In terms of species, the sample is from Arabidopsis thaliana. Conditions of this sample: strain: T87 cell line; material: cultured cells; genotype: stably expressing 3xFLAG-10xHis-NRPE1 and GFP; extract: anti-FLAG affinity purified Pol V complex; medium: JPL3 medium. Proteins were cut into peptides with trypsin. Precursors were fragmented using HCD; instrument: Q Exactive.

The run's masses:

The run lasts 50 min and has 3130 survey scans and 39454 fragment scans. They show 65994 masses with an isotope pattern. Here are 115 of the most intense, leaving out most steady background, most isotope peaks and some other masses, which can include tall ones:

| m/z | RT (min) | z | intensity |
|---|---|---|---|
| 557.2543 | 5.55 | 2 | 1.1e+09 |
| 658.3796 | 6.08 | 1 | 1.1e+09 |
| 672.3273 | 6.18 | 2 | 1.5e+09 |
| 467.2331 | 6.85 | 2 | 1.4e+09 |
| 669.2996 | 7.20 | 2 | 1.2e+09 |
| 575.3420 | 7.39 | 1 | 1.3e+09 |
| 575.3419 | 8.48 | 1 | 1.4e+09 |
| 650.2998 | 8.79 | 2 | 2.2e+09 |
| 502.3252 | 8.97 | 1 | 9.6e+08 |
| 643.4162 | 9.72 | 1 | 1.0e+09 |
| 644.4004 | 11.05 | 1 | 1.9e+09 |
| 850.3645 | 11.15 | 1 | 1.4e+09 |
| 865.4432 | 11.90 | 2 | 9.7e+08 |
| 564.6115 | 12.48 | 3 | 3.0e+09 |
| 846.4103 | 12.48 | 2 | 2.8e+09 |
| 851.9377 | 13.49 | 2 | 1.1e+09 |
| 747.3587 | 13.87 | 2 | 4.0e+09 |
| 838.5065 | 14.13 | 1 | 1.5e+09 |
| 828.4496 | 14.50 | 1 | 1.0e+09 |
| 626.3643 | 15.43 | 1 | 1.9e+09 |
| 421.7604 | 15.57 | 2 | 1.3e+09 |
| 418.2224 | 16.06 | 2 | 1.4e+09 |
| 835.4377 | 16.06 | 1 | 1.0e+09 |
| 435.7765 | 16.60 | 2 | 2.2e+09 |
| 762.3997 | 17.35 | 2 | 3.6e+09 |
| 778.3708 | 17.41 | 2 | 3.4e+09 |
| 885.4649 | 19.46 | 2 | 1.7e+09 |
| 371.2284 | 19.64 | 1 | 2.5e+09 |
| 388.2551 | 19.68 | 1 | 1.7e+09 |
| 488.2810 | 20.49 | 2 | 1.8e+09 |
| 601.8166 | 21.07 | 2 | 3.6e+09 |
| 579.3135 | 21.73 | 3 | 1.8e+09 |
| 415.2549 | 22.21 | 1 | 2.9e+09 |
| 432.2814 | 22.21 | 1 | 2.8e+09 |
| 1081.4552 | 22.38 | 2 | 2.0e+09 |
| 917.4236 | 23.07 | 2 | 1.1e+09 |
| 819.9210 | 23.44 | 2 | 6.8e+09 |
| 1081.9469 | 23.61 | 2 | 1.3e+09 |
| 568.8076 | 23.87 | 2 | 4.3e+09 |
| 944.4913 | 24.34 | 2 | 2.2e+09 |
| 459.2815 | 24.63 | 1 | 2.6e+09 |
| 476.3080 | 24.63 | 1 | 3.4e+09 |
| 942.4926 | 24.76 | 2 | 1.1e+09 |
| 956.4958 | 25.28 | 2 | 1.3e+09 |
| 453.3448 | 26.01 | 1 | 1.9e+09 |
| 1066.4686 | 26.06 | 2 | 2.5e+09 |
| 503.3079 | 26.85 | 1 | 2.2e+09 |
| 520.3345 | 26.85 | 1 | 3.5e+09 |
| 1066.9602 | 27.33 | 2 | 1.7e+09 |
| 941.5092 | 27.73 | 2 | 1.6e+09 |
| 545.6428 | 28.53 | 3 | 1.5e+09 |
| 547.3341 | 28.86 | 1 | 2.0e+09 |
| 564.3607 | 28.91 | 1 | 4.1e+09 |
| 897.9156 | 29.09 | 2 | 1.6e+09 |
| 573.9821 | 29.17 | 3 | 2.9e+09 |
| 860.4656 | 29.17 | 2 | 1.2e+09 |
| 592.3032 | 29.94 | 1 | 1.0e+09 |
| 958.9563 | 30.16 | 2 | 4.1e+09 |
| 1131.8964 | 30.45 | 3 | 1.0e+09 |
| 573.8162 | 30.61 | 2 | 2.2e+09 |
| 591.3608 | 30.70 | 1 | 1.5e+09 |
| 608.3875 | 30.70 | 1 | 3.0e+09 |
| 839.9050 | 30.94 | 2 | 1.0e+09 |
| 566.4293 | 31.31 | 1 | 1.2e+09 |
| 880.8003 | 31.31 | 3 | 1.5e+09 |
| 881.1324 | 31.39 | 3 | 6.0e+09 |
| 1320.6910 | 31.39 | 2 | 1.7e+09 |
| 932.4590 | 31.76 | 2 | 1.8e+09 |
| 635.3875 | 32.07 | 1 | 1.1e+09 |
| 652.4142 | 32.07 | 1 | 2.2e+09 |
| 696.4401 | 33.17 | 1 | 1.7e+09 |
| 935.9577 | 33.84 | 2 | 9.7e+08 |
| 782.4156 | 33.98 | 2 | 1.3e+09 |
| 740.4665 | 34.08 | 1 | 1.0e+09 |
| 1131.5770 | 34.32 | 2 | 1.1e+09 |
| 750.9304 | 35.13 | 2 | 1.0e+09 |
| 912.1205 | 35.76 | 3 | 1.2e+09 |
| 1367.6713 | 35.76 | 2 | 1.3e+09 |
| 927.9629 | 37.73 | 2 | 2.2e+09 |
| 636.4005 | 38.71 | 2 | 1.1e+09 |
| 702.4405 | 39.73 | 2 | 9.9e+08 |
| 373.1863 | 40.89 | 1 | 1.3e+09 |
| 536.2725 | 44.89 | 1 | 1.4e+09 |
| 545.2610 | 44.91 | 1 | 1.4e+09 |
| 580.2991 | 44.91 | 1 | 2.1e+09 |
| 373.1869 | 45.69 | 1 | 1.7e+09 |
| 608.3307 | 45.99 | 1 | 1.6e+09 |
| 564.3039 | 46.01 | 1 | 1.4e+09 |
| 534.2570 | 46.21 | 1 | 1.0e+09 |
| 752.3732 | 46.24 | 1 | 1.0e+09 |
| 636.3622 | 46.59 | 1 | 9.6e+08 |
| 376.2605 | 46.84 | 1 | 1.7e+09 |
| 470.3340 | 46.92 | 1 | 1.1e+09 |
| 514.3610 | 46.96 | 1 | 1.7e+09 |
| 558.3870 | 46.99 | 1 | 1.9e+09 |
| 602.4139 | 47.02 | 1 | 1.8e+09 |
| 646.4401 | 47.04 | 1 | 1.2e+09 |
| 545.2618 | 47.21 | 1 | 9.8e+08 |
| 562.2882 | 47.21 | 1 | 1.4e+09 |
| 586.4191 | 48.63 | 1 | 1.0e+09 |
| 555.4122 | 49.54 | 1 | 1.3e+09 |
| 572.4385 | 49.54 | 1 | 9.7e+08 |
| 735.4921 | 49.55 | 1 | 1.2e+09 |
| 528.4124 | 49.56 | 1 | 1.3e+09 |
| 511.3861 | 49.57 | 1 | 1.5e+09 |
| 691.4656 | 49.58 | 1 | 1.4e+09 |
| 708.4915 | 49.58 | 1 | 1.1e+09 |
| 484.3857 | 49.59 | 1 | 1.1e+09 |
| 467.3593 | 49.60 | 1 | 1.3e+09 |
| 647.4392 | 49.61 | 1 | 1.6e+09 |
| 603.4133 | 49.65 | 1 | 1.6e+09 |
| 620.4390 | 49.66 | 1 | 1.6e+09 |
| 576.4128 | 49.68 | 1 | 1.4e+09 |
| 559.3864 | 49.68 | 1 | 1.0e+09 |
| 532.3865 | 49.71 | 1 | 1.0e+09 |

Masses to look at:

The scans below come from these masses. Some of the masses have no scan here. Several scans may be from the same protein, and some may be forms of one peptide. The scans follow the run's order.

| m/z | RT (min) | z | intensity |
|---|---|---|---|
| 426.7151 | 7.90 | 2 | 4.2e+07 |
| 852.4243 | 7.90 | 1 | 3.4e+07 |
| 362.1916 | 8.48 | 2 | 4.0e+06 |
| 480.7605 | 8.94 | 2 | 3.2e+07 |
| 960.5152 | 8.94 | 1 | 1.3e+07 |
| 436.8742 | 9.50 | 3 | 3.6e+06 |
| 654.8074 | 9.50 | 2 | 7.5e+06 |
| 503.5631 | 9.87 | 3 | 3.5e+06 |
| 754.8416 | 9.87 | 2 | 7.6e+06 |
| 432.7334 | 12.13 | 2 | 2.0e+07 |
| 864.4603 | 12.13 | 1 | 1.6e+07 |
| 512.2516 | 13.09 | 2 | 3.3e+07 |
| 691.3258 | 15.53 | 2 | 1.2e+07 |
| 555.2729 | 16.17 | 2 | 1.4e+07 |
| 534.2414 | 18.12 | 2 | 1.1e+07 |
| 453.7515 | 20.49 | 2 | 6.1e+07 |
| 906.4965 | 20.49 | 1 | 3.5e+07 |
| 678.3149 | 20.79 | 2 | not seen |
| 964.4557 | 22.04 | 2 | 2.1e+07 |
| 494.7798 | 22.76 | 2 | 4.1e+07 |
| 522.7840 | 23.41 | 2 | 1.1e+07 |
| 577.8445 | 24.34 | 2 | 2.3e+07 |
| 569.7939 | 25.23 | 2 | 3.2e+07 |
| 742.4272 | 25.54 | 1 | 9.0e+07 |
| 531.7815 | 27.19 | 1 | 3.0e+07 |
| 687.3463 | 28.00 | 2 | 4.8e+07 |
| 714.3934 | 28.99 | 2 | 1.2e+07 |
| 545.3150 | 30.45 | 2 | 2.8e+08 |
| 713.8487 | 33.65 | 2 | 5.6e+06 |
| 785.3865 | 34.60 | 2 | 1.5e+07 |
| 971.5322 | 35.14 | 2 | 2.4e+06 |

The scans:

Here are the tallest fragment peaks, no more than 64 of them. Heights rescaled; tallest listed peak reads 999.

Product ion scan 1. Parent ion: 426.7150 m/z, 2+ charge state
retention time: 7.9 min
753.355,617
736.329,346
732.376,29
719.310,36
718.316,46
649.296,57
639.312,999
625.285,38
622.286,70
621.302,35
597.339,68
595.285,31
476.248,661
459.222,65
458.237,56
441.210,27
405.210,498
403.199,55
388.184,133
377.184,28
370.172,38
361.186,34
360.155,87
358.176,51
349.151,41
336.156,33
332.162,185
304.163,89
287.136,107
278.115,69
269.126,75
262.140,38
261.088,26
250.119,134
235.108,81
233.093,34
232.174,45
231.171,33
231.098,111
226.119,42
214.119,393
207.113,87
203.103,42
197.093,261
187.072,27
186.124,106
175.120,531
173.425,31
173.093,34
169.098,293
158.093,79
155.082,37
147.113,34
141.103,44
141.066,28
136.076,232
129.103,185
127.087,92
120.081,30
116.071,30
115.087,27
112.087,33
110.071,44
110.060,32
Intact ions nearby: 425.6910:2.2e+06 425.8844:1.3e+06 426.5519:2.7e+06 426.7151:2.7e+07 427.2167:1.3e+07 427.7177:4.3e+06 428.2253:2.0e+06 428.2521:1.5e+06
Peak annotations: immonium R-NH3 112.09, immonium Y 136.08, internal AT-H2O 155.08, y1-NH3 158.09, internal AT 173.09, y1 175.12, a2 186.12, b2-NH3 197.09, internal TE-CO 203.10, internal YA-CO 207.11, b2 214.12, internal TE 231.10, internal YA 235.11, internal NY-CO 250.12, internal NY 278.12, y2-NH3 287.14, y2 304.16, internal YAT 336.16, internal NYA 349.15, b3-NH3 360.16, b3 377.18, y3-NH3 388.18, y3 405.21, y4-H2O 458.24, y4-NH3 459.22, y4 476.25, y5-H2O 621.30, y5-NH3 622.29, y5 639.31, y6-NH3 736.33, y6 753.36
Rank 1: VNYATER, 99%
Protein: Glycine-rich RNA-binding protein 5, mitochondrial (RBG5, Q9C909)

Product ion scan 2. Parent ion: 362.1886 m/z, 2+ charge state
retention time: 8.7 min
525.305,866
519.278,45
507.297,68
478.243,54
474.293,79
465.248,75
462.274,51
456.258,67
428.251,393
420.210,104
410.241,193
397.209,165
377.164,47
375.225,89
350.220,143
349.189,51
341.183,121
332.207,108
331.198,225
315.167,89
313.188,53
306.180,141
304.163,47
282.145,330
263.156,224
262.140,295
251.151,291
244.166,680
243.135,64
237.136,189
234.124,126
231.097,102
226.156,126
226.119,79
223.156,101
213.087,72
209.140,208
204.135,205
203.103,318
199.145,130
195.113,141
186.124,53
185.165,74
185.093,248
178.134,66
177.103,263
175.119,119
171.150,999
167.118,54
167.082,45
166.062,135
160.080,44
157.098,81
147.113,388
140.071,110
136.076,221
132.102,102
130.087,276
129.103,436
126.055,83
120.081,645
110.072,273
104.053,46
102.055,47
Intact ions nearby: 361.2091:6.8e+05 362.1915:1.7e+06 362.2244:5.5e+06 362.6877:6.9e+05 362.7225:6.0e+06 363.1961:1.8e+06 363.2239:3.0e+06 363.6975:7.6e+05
Peak annotations: immonium E 102.06, immonium F 120.08, y1-H2O 129.10, y1-NH3 130.09, y1 147.11, a2 177.10, y2-H2O 186.12, y2 204.14, b3 304.16, y3-H2O 315.17, y4 420.21, y5 519.28
Rank 1: GFVSEGK, 50%; alternatively none of these, 50%
Protein: Small ribosomal subunit protein mS79 (rPPR3b) (At3g13160, Q9LK57), if the peptide is right

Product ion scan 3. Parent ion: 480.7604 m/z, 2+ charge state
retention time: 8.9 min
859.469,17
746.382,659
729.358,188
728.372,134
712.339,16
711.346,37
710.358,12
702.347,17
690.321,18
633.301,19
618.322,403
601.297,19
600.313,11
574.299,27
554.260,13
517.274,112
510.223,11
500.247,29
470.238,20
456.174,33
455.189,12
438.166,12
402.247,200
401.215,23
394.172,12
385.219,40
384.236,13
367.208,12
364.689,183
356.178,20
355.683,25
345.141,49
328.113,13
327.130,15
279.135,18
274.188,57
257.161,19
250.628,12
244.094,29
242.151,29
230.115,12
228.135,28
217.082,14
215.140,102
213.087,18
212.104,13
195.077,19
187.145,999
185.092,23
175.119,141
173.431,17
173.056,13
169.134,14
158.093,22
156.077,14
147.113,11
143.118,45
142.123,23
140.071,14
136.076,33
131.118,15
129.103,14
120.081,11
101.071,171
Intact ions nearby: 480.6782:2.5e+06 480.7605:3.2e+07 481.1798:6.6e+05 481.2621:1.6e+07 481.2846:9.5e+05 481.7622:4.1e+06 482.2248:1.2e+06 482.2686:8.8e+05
Peak annotations: immonium Q 101.07, y1-NH3 158.09, y1 175.12, a2 187.15, internal QT-H2O 212.10, b2 215.14, internal TD 217.08, internal QV 228.14, internal QT 230.12, internal LQ 242.15, internal DQ 244.09, y4-NH3++ 250.63, y2-NH3 257.16, y2 274.19, internal QTD-H2O 327.13, internal QTD 345.14, y6-H2O++ 364.69, y3-H2O 384.24, y3-NH3 385.22, y3 402.25, y4-NH3 500.25, y4 517.27, y5-H2O 600.31, y5-NH3 601.30, y5 618.32, y6-H2O 728.37, y6-NH3 729.36, y6 746.38, y7 859.47
Rank 1: TLQTDQVR, 99%
Protein: hypothetical protein (AN1_LOCUS7394, A0A654ERL1)

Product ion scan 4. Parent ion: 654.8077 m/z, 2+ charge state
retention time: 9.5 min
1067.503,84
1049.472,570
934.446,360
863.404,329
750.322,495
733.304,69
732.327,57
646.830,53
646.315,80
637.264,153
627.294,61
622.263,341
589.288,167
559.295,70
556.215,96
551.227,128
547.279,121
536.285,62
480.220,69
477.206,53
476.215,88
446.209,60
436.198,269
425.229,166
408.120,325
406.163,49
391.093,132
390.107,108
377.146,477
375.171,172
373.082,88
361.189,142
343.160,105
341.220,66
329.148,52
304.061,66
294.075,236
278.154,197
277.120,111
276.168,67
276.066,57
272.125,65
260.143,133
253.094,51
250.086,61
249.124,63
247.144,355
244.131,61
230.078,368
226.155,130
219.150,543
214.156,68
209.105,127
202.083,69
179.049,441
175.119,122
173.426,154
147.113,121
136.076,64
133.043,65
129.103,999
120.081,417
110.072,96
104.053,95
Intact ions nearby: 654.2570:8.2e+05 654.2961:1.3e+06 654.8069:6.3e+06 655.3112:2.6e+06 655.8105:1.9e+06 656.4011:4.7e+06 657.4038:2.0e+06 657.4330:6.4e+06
Peak annotations: immonium M 104.05, immonium C(cam) 133.04, y1 175.12, b2 260.14, y2 276.17, b3 375.17, y3 436.20, b4 446.21, y4 551.23, b5 559.30, y10++ 589.29, y5 622.26, y6-NH3 733.30, y6 750.32, y7 863.40, y8 934.45, y9 1049.47
Rank 1: MKDALQADC(+57.02)TR, 99%
Protein: hypothetical protein (AN1_LOCUS7394, A0A654ERL1)

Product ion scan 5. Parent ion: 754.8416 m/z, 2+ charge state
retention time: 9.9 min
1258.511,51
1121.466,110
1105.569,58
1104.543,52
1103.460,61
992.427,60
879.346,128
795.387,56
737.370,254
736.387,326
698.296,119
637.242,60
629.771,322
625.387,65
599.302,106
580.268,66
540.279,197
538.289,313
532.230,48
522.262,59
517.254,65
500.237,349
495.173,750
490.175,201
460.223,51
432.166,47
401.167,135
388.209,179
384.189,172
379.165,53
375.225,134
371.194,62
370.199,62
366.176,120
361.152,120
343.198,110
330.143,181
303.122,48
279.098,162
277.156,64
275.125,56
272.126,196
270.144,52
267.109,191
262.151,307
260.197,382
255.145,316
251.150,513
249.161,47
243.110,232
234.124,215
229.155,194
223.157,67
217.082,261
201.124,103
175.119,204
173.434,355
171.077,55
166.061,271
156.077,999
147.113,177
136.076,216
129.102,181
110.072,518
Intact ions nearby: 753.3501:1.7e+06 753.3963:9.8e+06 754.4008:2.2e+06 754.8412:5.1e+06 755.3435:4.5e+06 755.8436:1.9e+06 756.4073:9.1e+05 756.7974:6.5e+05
Peak annotations: immonium H 110.07, y1 156.08, a2 223.16, y2 243.11, b2 251.15, y3 330.14, b3-H2O 370.20, b3 388.21, y4 490.18, b4 517.25, y10++ 629.77, y5 637.24, y11++ 698.30, y7 879.35, y8 992.43, y9-H2O 1103.46, y9 1121.47, y10 1258.51
Rank 1: IHHEINQFC(+57.02)SSH, 99%
Protein: hypothetical protein (AN1_LOCUS7394, A0A654ERL1)

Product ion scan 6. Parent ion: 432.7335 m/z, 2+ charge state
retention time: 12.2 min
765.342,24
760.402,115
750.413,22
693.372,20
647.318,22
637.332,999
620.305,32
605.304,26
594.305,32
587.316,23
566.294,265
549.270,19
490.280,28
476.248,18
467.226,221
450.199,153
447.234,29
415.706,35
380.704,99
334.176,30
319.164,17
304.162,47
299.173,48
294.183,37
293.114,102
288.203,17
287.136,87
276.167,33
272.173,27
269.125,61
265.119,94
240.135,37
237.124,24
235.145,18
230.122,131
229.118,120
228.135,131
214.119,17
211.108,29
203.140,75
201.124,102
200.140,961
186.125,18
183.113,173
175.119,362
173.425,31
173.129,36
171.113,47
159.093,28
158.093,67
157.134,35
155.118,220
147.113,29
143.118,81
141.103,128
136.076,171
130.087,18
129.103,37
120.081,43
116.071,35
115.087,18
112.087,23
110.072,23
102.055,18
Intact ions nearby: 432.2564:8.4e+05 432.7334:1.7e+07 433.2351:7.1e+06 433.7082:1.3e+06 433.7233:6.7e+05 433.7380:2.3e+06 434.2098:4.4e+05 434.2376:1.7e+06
Peak annotations: immonium E 102.06, immonium R-NH3 112.09, immonium Y 136.08, internal AV-CO 143.12, y1-NH3 158.09, internal AV 171.11, y1 175.12, a2 200.14, b2-NH3 211.11, b2 228.14, internal YE-CO 265.12, y2-NH3 287.14, internal YE 293.11, b3 299.17, y2 304.16, internal AVY 334.18, y3-NH3 450.20, y3 467.23, y4-NH3 549.27, y4 566.29, y5-NH3 620.31, y5 637.33, y6 750.41
Rank 1: NIAVYER, 99%
Protein: Small ribosomal subunit protein mS79 (rPPR3b) (At3g13160, Q9LK57)

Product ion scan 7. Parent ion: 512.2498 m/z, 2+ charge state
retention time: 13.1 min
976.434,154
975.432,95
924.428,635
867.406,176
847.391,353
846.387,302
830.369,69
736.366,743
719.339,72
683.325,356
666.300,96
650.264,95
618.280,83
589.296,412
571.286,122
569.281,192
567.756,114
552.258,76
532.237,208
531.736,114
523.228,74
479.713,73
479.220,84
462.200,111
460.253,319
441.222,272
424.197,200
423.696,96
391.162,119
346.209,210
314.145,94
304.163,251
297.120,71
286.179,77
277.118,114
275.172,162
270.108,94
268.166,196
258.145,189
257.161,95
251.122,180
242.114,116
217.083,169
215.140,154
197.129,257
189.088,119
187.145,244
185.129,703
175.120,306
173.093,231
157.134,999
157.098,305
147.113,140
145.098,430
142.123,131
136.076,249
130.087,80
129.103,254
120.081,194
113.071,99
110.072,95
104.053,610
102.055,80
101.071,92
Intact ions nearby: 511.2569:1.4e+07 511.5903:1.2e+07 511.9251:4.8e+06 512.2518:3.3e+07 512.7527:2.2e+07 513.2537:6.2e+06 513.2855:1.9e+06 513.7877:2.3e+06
Peak annotations: immonium Q 101.07, immonium E 102.06, immonium M 104.05, immonium F 120.08, a2 129.10, y1-NH3 130.09, y1 147.11, b2 157.10, y2-H2O 257.16, y2-NH3 258.15, y2 275.17, internal NAQ 314.15, y3 346.21, internal FEN 391.16, y4 460.25, internal FENA 462.20, y5-H2O 571.29, y5 589.30, y6-NH3 719.34, y6 736.37, y7 867.41, y8 924.43
Rank 1: VGMFENAQK, 99%
Protein: Small ribosomal subunit protein mS79 (rPPR3b) (At3g13160, Q9LK57)

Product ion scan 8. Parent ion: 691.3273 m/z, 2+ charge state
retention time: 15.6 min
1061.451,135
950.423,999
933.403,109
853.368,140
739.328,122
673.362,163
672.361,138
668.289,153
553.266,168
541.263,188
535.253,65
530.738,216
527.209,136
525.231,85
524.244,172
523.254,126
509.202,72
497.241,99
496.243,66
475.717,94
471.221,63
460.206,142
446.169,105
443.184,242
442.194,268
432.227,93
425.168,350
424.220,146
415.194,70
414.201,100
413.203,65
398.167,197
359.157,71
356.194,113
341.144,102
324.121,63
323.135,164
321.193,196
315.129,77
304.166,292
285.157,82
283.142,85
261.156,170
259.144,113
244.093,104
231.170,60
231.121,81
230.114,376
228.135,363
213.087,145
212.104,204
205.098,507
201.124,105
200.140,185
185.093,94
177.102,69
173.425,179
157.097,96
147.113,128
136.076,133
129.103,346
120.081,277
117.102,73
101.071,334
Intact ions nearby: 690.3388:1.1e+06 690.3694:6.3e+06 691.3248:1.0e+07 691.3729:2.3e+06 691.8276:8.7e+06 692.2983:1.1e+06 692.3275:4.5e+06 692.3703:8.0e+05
Peak annotations: immonium Q 101.07, immonium F 120.08, y1-H2O 129.10, immonium Y 136.08, y1 147.11, a2 177.10, b2 205.10, y2 261.16, internal PNA 283.14, internal GVQ 285.16, b3 304.17, internal PNAD 398.17, b4-NH3 415.19, y3 424.22, b4 432.23, y8++ 475.72, internal PNADE 527.21, y9-H2O++ 530.74, y4-H2O 535.25, y4 553.27, y5 668.29, y6 739.33, y7 853.37, y8-NH3 933.40, y8 950.42, y9-NH3 1061.45
Rank 1: FGVQPNADEYNK, 99%
Protein: Small ribosomal subunit protein mS80 (rPPR6) (At3g02650, P0C896)

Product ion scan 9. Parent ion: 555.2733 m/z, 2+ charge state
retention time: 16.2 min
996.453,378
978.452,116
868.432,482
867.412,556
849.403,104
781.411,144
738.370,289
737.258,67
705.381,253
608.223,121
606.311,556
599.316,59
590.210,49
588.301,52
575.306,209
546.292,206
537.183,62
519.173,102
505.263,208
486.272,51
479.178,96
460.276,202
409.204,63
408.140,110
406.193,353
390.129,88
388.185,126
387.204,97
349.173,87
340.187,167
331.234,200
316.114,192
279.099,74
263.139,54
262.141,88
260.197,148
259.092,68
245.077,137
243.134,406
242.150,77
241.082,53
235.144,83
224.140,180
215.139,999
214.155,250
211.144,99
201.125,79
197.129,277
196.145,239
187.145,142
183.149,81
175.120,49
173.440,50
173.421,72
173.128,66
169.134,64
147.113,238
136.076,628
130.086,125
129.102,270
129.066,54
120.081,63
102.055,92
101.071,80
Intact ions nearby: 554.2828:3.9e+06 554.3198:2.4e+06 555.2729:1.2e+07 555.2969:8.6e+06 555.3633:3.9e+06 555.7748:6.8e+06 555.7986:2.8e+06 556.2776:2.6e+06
Peak annotations: immonium E 102.06, y1-H2O 129.10, y1-NH3 130.09, immonium Y 136.08, y1 147.11, a2 215.14, internal EE-H2O 241.08, b2 243.13, internal DE 245.08, internal EE 259.09, y2 260.20, internal YD 279.10, internal DEA 316.11, y3 331.23, internal EYD-H2O 390.13, internal EYD 408.14, y4 460.28, internal YDEA 479.18, internal EEYD 537.18, y5 575.31, y6 738.37, y7-H2O 849.40, y7 867.41, y8 996.45
Rank 1: IEEYDEALK, 99%
Protein: Small ribosomal subunit protein mS80 (rPPR6) (At3g02650, P0C896)

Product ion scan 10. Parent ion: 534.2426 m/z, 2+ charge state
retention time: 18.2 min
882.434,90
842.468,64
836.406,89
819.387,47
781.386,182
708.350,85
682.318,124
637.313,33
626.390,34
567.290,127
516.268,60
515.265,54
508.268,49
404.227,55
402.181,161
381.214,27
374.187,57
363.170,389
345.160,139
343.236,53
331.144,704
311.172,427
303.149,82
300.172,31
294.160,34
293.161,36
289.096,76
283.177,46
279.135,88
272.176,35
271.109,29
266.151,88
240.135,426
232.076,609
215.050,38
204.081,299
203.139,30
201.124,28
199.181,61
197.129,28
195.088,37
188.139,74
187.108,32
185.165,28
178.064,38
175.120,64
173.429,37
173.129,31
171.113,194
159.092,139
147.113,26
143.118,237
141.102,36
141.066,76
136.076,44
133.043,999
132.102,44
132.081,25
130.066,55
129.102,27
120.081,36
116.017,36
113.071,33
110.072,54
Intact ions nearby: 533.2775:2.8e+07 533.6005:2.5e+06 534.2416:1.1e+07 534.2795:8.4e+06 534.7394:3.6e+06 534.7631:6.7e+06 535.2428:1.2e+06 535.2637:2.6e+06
Peak annotations: immonium F 120.08, immonium C(cam) 133.04, immonium W 159.09, y1 175.12, a2 204.08, b2 232.08, y3 508.27, y4 637.31, y5 708.35, y6-NH3 819.39, y6 836.41
Rank 1: AC(+57.02)QAEWFR, 99%
Protein: Small ribosomal subunit protein mS79 (rPPR3b) (At3g13160, Q9LK57)

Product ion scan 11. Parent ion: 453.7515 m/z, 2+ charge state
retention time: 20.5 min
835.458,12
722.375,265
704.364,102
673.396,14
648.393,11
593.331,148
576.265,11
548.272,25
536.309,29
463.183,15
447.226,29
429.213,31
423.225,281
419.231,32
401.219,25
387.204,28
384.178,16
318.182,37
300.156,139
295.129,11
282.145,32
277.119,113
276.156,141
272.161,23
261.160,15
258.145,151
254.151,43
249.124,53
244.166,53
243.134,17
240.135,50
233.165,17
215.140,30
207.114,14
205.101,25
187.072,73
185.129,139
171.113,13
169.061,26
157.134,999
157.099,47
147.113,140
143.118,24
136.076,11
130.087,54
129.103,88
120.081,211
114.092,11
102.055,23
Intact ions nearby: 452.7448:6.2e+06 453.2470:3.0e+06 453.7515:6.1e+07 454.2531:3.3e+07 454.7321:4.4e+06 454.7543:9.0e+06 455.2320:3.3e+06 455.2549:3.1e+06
Peak annotations: immonium E 102.06, immonium F 120.08, y1-H2O 129.10, y1-NH3 130.09, internal GI-CO 143.12, y1 147.11, a2 157.13, internal EG-H2O 169.06, internal GI 171.11, b2 185.13, internal EG 187.07, internal IE-CO 215.14, internal IF-CO 233.17, internal IE 243.13, internal FE-CO 249.12, y2-H2O 258.15, internal IF 261.16, y2 276.16, internal FE 277.12, internal IEG-H2O 282.15, internal IEG 300.16, internal GIF 318.18, y3 423.23, internal EGIF 447.23, y4 536.31, y5 593.33, y6-H2O 704.36, y6 722.38, y7 835.46
Rank 1: AIEGIFEK, 99%
Protein: Uridine 5'-monophosphate synthase (PYRE-F, Q42586)

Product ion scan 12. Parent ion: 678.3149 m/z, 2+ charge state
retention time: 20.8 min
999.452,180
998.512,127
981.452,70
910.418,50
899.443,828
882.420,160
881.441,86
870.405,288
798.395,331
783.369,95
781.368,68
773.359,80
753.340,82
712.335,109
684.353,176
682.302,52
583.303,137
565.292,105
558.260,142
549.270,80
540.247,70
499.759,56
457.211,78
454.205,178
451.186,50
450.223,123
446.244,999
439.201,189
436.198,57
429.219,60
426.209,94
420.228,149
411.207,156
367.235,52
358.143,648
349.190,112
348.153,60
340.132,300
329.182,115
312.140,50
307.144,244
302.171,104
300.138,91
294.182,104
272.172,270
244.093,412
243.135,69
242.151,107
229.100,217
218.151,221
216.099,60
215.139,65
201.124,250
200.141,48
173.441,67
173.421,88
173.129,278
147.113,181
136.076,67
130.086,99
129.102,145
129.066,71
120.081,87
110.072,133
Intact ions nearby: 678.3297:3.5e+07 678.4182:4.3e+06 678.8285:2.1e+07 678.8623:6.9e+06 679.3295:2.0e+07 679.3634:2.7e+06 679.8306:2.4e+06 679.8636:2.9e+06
Peak annotations: b2 129.07, y1-H2O 129.10, y1-NH3 130.09, immonium Y 136.08, y1 147.11, a3 216.10, b3 244.09, y2 307.14, y3 420.23, internal ESAY 451.19, y4 549.27, y5 712.34, y6 783.37, y7 870.41, y8 999.45
Rank 1: AGDLESAYELC(+57.02)K, 99%
Protein: Small ribosomal subunit protein mS79 (rPPR3b) (At3g13160, Q9LK57)

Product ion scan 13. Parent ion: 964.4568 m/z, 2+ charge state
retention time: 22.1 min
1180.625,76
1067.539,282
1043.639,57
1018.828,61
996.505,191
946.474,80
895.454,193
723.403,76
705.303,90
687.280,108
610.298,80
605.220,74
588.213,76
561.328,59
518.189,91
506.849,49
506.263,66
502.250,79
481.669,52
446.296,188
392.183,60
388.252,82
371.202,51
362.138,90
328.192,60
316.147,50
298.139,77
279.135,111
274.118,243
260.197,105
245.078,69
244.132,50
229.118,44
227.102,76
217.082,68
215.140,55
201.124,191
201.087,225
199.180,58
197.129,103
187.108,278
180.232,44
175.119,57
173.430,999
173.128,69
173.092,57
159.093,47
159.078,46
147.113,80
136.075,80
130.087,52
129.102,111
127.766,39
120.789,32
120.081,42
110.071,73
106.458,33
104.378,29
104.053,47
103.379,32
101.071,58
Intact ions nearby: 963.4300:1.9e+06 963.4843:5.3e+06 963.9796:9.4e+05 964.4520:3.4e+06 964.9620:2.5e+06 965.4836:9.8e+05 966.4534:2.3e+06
Peak annotations: immonium M 104.05, y1-H2O 129.10, y1-NH3 130.09, immonium Y 136.08, y1 147.11, a2 173.09, b2 201.09, y4 388.25, y7 723.40, y9 895.45, y10 996.51, y11 1067.54, y12 1180.63
Rank 1: AEMSSAGNLATGDYTAAAVK, 90%
Protein: Uridine 5'-monophosphate synthase (PYRE-F, Q42586)

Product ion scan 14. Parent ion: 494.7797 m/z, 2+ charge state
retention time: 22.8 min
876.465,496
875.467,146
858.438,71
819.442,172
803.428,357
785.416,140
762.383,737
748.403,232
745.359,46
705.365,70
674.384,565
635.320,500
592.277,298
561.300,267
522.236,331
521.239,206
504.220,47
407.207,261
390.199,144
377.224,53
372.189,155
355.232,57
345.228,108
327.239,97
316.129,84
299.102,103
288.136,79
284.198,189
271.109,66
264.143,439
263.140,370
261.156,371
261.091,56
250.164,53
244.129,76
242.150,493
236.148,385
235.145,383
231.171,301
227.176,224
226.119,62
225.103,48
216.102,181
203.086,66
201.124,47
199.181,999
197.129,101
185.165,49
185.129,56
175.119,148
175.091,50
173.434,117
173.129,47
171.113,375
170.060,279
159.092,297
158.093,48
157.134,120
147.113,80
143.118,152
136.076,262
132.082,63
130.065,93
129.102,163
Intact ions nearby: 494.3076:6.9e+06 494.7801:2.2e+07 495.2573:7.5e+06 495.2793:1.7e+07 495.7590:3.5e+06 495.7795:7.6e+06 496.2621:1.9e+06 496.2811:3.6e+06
Peak annotations: y1-H2O 129.10, y1 147.11, a2 199.18, b2 227.18, y2-NH3 244.13, y2 261.16, b3 284.20, y3-H2O 372.19, y3 390.20, y4 521.24, y5 592.28, y6 705.37, y7-NH3 745.36, y7 762.38, y8-NH3 858.44, y8 875.47
Rank 1: LLGLAMENK, 99%
Protein: Small ribosomal subunit protein mS79 (rPPR3b) (At3g13160, Q9LK57)
Probable second peptide in the scan: LGALIDTMR, 2+, precursor 495.28. Ions: b2 171.11, y1 175.12, b3 242.15, b4 355.23, y3 407.21, y4 522.24, y5 635.32, y6 748.40, y7 819.44, y8 876.47

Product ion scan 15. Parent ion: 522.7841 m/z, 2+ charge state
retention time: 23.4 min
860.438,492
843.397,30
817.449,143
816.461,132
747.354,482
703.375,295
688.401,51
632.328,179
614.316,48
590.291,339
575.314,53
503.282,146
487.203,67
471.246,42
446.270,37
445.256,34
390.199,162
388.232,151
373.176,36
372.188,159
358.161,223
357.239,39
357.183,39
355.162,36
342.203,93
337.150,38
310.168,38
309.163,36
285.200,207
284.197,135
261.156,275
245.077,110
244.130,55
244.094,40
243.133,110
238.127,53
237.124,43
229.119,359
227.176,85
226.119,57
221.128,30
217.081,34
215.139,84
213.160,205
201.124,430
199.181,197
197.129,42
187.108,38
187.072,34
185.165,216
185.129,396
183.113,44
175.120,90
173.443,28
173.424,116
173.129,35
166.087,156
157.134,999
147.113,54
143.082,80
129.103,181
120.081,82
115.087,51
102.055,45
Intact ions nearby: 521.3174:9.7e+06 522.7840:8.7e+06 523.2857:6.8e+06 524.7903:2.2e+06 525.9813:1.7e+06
Peak annotations: immonium E 102.06, y1-H2O 129.10, y1 147.11, a2 157.13, b2 185.13, y2-NH3 244.13, y2 261.16, internal LID 342.20, internal IDE 358.16, y3-H2O 372.19, y3-NH3 373.18, y3 390.20, internal LIDE 471.25, internal DEIE 487.20, y4 503.28, y5-H2O 614.32, y5 632.33, y6 747.35, y7 860.44
Rank 1: ALIDEIENK, 95%
Protein: Small ribosomal subunit protein mS79 (rPPR3b) (At3g13160, Q9LK57) (or a close relative)

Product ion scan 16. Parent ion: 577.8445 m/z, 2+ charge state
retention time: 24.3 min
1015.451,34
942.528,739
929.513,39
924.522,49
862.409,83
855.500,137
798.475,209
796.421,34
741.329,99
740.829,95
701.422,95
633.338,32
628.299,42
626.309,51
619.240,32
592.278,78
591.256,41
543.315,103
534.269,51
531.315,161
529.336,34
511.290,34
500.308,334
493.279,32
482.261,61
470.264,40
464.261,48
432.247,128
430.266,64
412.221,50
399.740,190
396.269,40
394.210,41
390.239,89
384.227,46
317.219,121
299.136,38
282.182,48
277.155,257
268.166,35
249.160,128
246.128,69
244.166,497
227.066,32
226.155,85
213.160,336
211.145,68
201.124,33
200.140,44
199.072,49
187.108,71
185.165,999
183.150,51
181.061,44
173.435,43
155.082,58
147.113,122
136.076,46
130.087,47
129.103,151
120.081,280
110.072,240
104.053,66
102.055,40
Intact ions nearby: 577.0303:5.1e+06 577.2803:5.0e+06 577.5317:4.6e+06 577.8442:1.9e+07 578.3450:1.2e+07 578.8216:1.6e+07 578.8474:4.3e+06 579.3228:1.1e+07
Peak annotations: y1-H2O 129.10, y1-NH3 130.09, y1 147.11, internal GP 155.08, a2 185.17, internal IS 201.12, b2 213.16, internal PGI 268.17, b3-H2O 282.18, internal SGPG 299.14, y3 317.22, y8++ 399.74, y4 432.25, internal PGIVD 482.26, b6-H2O 493.28, b6 511.29, y5 531.32, y7 701.42, y8 798.48, y9 855.50, y10-H2O 924.52, y10 942.53
Rank 1: VISGPGIVDGLK, 99%
Protein: Uridine 5'-monophosphate synthase (PYRE-F, Q42586)

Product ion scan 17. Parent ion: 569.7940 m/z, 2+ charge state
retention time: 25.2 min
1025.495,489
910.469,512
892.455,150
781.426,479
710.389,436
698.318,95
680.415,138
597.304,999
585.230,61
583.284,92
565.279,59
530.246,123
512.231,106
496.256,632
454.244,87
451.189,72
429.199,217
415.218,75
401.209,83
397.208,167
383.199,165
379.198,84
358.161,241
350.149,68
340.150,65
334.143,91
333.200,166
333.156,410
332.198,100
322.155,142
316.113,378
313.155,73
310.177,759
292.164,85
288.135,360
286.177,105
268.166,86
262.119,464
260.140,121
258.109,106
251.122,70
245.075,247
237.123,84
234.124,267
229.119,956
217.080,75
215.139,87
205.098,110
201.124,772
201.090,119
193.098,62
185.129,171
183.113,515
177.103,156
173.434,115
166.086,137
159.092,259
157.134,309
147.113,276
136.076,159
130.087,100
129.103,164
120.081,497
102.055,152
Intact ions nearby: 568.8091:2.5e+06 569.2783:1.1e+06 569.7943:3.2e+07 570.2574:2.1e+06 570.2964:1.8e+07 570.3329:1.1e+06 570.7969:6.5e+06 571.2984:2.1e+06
Peak annotations: immonium E 102.06, y1-H2O 129.10, y1-NH3 130.09, immonium Y 136.08, y1 147.11, internal AI-CO 157.13, immonium W 159.09, internal AI 185.13, a2 201.12, internal IT 215.14, b2 229.12, internal DE 245.08, internal TW-CO 260.14, internal AIT-H2O 268.17, internal AIT 286.18, internal TW 288.14, y2-H2O 292.16, y2 310.18, internal DEA 316.11, internal WY-CO 322.16, b3-H2O 340.15, internal WY 350.15, b3 358.16, internal EAIT 415.22, b4 429.20, y3 496.26, y4 597.30, y5 710.39, y6 781.43, y7-H2O 892.46, y7 910.47, y8 1025.50
Rank 1: LDEAITWYK, 99%
Protein: Small ribosomal subunit protein mS79 (rPPR3b) (At3g13160, Q9LK57)

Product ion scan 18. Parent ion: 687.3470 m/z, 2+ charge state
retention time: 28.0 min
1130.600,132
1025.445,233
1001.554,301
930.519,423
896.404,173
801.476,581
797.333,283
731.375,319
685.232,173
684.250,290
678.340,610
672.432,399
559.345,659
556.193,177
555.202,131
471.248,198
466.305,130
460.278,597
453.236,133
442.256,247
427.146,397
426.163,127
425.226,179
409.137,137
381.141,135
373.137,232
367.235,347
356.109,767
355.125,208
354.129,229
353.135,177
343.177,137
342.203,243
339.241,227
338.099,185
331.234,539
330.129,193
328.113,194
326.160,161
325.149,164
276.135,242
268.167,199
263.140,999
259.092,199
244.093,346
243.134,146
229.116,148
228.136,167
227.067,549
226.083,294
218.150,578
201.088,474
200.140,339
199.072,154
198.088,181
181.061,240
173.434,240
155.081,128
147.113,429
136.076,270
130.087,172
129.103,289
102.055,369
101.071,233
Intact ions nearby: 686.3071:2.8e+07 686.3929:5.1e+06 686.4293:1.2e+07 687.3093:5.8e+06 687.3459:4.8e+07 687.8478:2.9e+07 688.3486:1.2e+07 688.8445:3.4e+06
Peak annotations: a1 101.07, immonium E 102.06, y1-H2O 129.10, y1-NH3 130.09, y1 147.11, y2-H2O 200.14, internal EA 201.09, y2 218.15, b2-H2O 226.08, b2-NH3 227.07, internal EI 243.13, b2 244.09, internal EE 259.09, internal EAE 330.13, y3 331.23, internal EIV 342.20, b3-H2O 355.13, b3-NH3 356.11, b3 373.14, b4-H2O 426.16, b4-NH3 427.15, y4 460.28, internal EEIV 471.25, b5-H2O 555.20, b5-NH3 556.19, y5 559.35, y6 672.43, parent-H2O++ 678.34, b6-H2O 684.25, b6-NH3 685.23, b7-H2O 797.33, y7 801.48, b8-H2O 896.40, y8 930.52, y9 1001.55, b9-H2O 1025.45, y10 1130.60
Rank 1: QDEAEEIVELAK, 99%
Protein: Small ribosomal subunit protein mS79 (rPPR3b) (At3g13160, Q9LK57)

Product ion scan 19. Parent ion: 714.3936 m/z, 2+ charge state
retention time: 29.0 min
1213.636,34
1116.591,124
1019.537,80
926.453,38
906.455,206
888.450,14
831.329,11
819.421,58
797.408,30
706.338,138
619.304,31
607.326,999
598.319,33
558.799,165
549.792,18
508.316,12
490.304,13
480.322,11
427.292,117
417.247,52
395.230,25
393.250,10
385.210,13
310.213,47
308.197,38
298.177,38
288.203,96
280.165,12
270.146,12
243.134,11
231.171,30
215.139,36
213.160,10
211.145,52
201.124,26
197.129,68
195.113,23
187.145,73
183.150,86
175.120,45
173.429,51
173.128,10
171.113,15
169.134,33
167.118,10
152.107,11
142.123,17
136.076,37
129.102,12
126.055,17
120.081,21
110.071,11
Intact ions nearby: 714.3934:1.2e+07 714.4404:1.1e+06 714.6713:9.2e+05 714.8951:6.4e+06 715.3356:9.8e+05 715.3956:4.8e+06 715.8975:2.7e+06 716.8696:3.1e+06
Peak annotations: internal PP-CO 167.12, internal LS-CO 173.13, y1 175.12, internal PL-CO 183.15, a2 187.15, internal PP 195.11, b2-H2O 197.13, internal LS 201.12, internal PL 211.15, b2 215.14, internal EL 243.13, internal PLS-H2O 280.17, y2 288.20, internal PLS 298.18, internal PPL 308.20, internal PPLS 395.23, y3 417.25, internal PPLSI 508.32, y10-H2O++ 549.79, y10++ 558.80, y11-H2O++ 598.32, y11++ 607.33, y5 619.30, y6 706.34, y7 819.42, y8-H2O 888.45, y8 906.46, y9 1019.54, y10 1116.59, y11 1213.64
Rank 1: LTPPLSISSDELR, 99%
Protein: Ornithine aminotransferase, mitochondrial (DELTA-OAT, Q9FNK4)

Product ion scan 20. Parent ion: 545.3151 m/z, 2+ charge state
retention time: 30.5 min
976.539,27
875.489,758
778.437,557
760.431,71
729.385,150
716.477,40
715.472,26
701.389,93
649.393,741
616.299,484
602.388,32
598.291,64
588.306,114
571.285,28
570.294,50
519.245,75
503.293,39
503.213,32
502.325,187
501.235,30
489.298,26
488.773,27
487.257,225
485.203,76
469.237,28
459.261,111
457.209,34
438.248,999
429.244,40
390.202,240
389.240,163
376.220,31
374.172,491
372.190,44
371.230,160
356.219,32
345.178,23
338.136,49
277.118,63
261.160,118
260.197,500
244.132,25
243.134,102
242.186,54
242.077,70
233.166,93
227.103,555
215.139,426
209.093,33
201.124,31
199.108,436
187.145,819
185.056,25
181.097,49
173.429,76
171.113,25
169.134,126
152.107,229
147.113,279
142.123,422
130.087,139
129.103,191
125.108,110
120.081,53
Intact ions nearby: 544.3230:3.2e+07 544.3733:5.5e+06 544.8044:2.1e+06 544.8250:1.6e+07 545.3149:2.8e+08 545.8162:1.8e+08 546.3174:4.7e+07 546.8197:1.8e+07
Peak annotations: immonium F 120.08, y1-H2O 129.10, y1-NH3 130.09, y1 147.11, internal TP-CO 171.11, internal TP-H2O 181.10, a2 187.15, internal TP 199.11, internal PE-H2O 209.09, b2 215.14, internal PE 227.10, internal FL-CO 233.17, y2-H2O 242.19, internal LE 243.13, y2 260.20, internal FL 261.16, internal EF 277.12, internal LEL 356.22, y3-H2O 371.23, internal EFL-H2O 372.19, internal PEF 374.17, y3 389.24, internal EFL 390.20, y7-H2O++ 429.24, y7++ 438.25, internal PEFL 487.26, y8++ 488.77, y4 502.33, internal EFLE 519.25, b5-H2O 570.29, b5 588.31, internal PEFLE 616.30, y5 649.39, b6 701.39, internal PEFLEL 729.39, y6-H2O 760.43, y6 778.44, y7 875.49, y8 976.54
Rank 1: LTPEFLELK, 99%
Protein: hypothetical protein (AN1_LOCUS7394, A0A654ERL1)

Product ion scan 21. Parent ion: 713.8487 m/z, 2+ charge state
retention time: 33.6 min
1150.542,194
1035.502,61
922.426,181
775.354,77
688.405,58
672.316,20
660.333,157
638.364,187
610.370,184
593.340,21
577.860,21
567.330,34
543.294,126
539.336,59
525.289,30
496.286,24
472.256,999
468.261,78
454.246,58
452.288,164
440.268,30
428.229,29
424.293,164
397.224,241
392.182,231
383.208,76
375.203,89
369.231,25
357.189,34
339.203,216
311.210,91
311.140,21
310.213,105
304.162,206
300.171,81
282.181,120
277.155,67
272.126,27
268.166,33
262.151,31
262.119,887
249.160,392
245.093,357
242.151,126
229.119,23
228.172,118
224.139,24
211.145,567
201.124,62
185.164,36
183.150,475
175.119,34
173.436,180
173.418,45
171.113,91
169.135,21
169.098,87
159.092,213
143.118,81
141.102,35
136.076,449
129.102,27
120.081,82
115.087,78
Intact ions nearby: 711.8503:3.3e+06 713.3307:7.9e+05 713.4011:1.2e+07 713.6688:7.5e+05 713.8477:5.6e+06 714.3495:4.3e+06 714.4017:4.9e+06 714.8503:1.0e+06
Peak annotations: immonium F 120.08, immonium Y 136.08, y1 175.12, a2 249.16, b2 277.16, y2 304.16, b3 392.18, y5 660.33, y6 775.35, y7 922.43, y8 1035.50, y9 1150.54
Rank 1: YIDIFDQIDER, 99%
Protein: hypothetical protein (AN1_LOCUS7394, A0A654ERL1)

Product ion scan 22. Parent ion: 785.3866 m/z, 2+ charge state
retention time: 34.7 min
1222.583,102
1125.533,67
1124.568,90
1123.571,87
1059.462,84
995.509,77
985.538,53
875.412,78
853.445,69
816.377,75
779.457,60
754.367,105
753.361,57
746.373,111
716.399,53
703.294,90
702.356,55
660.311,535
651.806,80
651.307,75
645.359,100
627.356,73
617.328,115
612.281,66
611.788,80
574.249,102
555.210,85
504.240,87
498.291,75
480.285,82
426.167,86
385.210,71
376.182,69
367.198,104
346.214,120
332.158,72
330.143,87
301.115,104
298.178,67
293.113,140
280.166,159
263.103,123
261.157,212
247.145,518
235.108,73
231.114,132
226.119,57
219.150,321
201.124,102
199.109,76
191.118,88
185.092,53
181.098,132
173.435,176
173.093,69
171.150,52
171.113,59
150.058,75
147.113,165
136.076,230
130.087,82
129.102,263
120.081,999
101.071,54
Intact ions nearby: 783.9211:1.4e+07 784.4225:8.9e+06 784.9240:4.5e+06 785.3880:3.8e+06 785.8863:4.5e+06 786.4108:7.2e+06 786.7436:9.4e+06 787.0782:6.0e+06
Peak annotations: immonium F 120.08, y1 150.06, b3 301.12, b13-NH3++ 702.36, b7 754.37, b8 853.45
Rank 1: GNELKPDVFTFTAM, 35%; alternatively none of these, 65%
Protein: Small ribosomal subunit protein mS79 (rPPR3b) (At3g13160, Q9LK57), if the peptide is right

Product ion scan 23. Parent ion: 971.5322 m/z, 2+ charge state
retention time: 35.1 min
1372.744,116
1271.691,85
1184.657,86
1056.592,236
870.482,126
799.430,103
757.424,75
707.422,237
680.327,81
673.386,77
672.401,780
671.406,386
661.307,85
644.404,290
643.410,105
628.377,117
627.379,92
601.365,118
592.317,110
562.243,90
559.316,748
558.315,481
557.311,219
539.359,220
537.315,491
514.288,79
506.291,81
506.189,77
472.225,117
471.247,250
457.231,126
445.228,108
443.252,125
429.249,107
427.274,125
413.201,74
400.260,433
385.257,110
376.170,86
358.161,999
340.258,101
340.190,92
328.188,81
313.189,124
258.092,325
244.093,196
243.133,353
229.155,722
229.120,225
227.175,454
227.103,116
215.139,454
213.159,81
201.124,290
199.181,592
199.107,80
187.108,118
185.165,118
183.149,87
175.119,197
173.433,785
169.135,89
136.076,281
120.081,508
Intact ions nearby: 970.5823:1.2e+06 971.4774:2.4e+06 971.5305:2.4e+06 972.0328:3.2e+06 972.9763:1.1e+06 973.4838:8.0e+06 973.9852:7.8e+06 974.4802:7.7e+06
Peak annotations: y1 175.12, a2 215.14, b2 243.13, internal DLV 328.19, b3 358.16, y3 385.26, a4 443.25, internal EDLV 457.23, b4 471.25, y6 628.38, y7 757.42, y10 1056.59, y12 1184.66, y13 1271.69, y14 1372.74
Rank 1: IEDLVTSGASVLETAAPLR, 99%
Protein: Uridine 5'-monophosphate synthase (PYRE-F, Q42586)

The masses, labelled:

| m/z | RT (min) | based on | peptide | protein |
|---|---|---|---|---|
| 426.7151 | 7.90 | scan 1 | VNYATER | RBG5 |
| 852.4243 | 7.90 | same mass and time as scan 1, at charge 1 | VNYATER | RBG5 |
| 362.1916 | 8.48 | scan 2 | GFVSEGK (only a guess) | At3g13160, if the peptide is right |
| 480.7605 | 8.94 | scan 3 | TLQTDQVR | hypothetical protein (A0A654ERL1) |
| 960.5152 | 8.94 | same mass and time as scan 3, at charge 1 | TLQTDQVR | hypothetical protein (A0A654ERL1) |
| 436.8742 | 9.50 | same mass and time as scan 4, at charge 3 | MKDALQADC(+57.02)TR | hypothetical protein (A0A654ERL1) |
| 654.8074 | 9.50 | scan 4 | MKDALQADC(+57.02)TR | hypothetical protein (A0A654ERL1) |
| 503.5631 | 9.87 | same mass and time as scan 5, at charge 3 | IHHEINQFC(+57.02)SSH | hypothetical protein (A0A654ERL1) |
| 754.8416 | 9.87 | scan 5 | IHHEINQFC(+57.02)SSH | hypothetical protein (A0A654ERL1) |
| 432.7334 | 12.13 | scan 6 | NIAVYER | At3g13160 |
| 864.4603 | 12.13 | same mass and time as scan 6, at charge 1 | NIAVYER | At3g13160 |
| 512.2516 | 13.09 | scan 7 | VGMFENAQK | At3g13160 |
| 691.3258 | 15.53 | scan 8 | FGVQPNADEYNK | At3g02650 |
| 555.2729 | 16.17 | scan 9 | IEEYDEALK | At3g02650 |
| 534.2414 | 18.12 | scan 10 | AC(+57.02)QAEWFR | At3g13160 |
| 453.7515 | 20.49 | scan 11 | AIEGIFEK | PYRE-F |
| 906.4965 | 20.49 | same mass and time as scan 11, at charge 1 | AIEGIFEK | PYRE-F |
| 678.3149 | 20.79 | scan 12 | AGDLESAYELC(+57.02)K | At3g13160 |
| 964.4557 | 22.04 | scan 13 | AEMSSAGNLATGDYTAAAVK | PYRE-F |
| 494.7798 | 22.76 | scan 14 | LLGLAMENK | At3g13160 |
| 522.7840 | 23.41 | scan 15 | ALIDEIENK | At3g13160 (or a close relative) |
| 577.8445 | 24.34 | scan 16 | VISGPGIVDGLK | PYRE-F |
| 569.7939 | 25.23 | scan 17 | LDEAITWYK | At3g13160 |
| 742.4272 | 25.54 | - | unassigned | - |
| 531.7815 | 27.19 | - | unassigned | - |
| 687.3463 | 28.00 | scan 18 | QDEAEEIVELAK | At3g13160 |
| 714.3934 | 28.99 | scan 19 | LTPPLSISSDELR | DELTA-OAT |
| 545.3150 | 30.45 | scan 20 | LTPEFLELK | hypothetical protein (A0A654ERL1) |
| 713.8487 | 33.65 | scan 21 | YIDIFDQIDER | hypothetical protein (A0A654ERL1) |
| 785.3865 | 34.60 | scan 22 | GNELKPDVFTFTAM (only a guess) | At3g13160, if the peptide is right |
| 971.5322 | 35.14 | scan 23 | IEDLVTSGASVLETAAPLR | PYRE-F |

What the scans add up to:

- Scans 3, 4, 5, 20 and 21: 5 peptides of hypothetical protein (AN1_LOCUS7394, A0A654ERL1). These scans cover residues 89-96, 144-155, 161-182 and 300-308 of its 356 residues.
- Scans 6, 7, 10, 12, 14, 15, 17 and 18: 8 peptides of Small ribosomal subunit protein mS79 (rPPR3b) (At3g13160, Q9LK57). These scans cover residues 61-68, 70-76, 119-127, 198-206, 254-262, 298-306, 330-341 and 368-379 of its 394 residues. 1 of the peptides could also come from a close relative. Scans 2 and 22 may belong here too.
- Scans 8 and 9: 2 peptides of Small ribosomal subunit protein mS80 (rPPR6) (At3g02650, P0C896). These scans cover residues 490-498 and 506-517 of its 576 residues.
- Scans 11, 13, 16 and 23: 4 peptides of Uridine 5'-monophosphate synthase (PYRE-F, Q42586). These scans cover residues 103-110, 117-135, 335-346 and 360-379 of its 476 residues.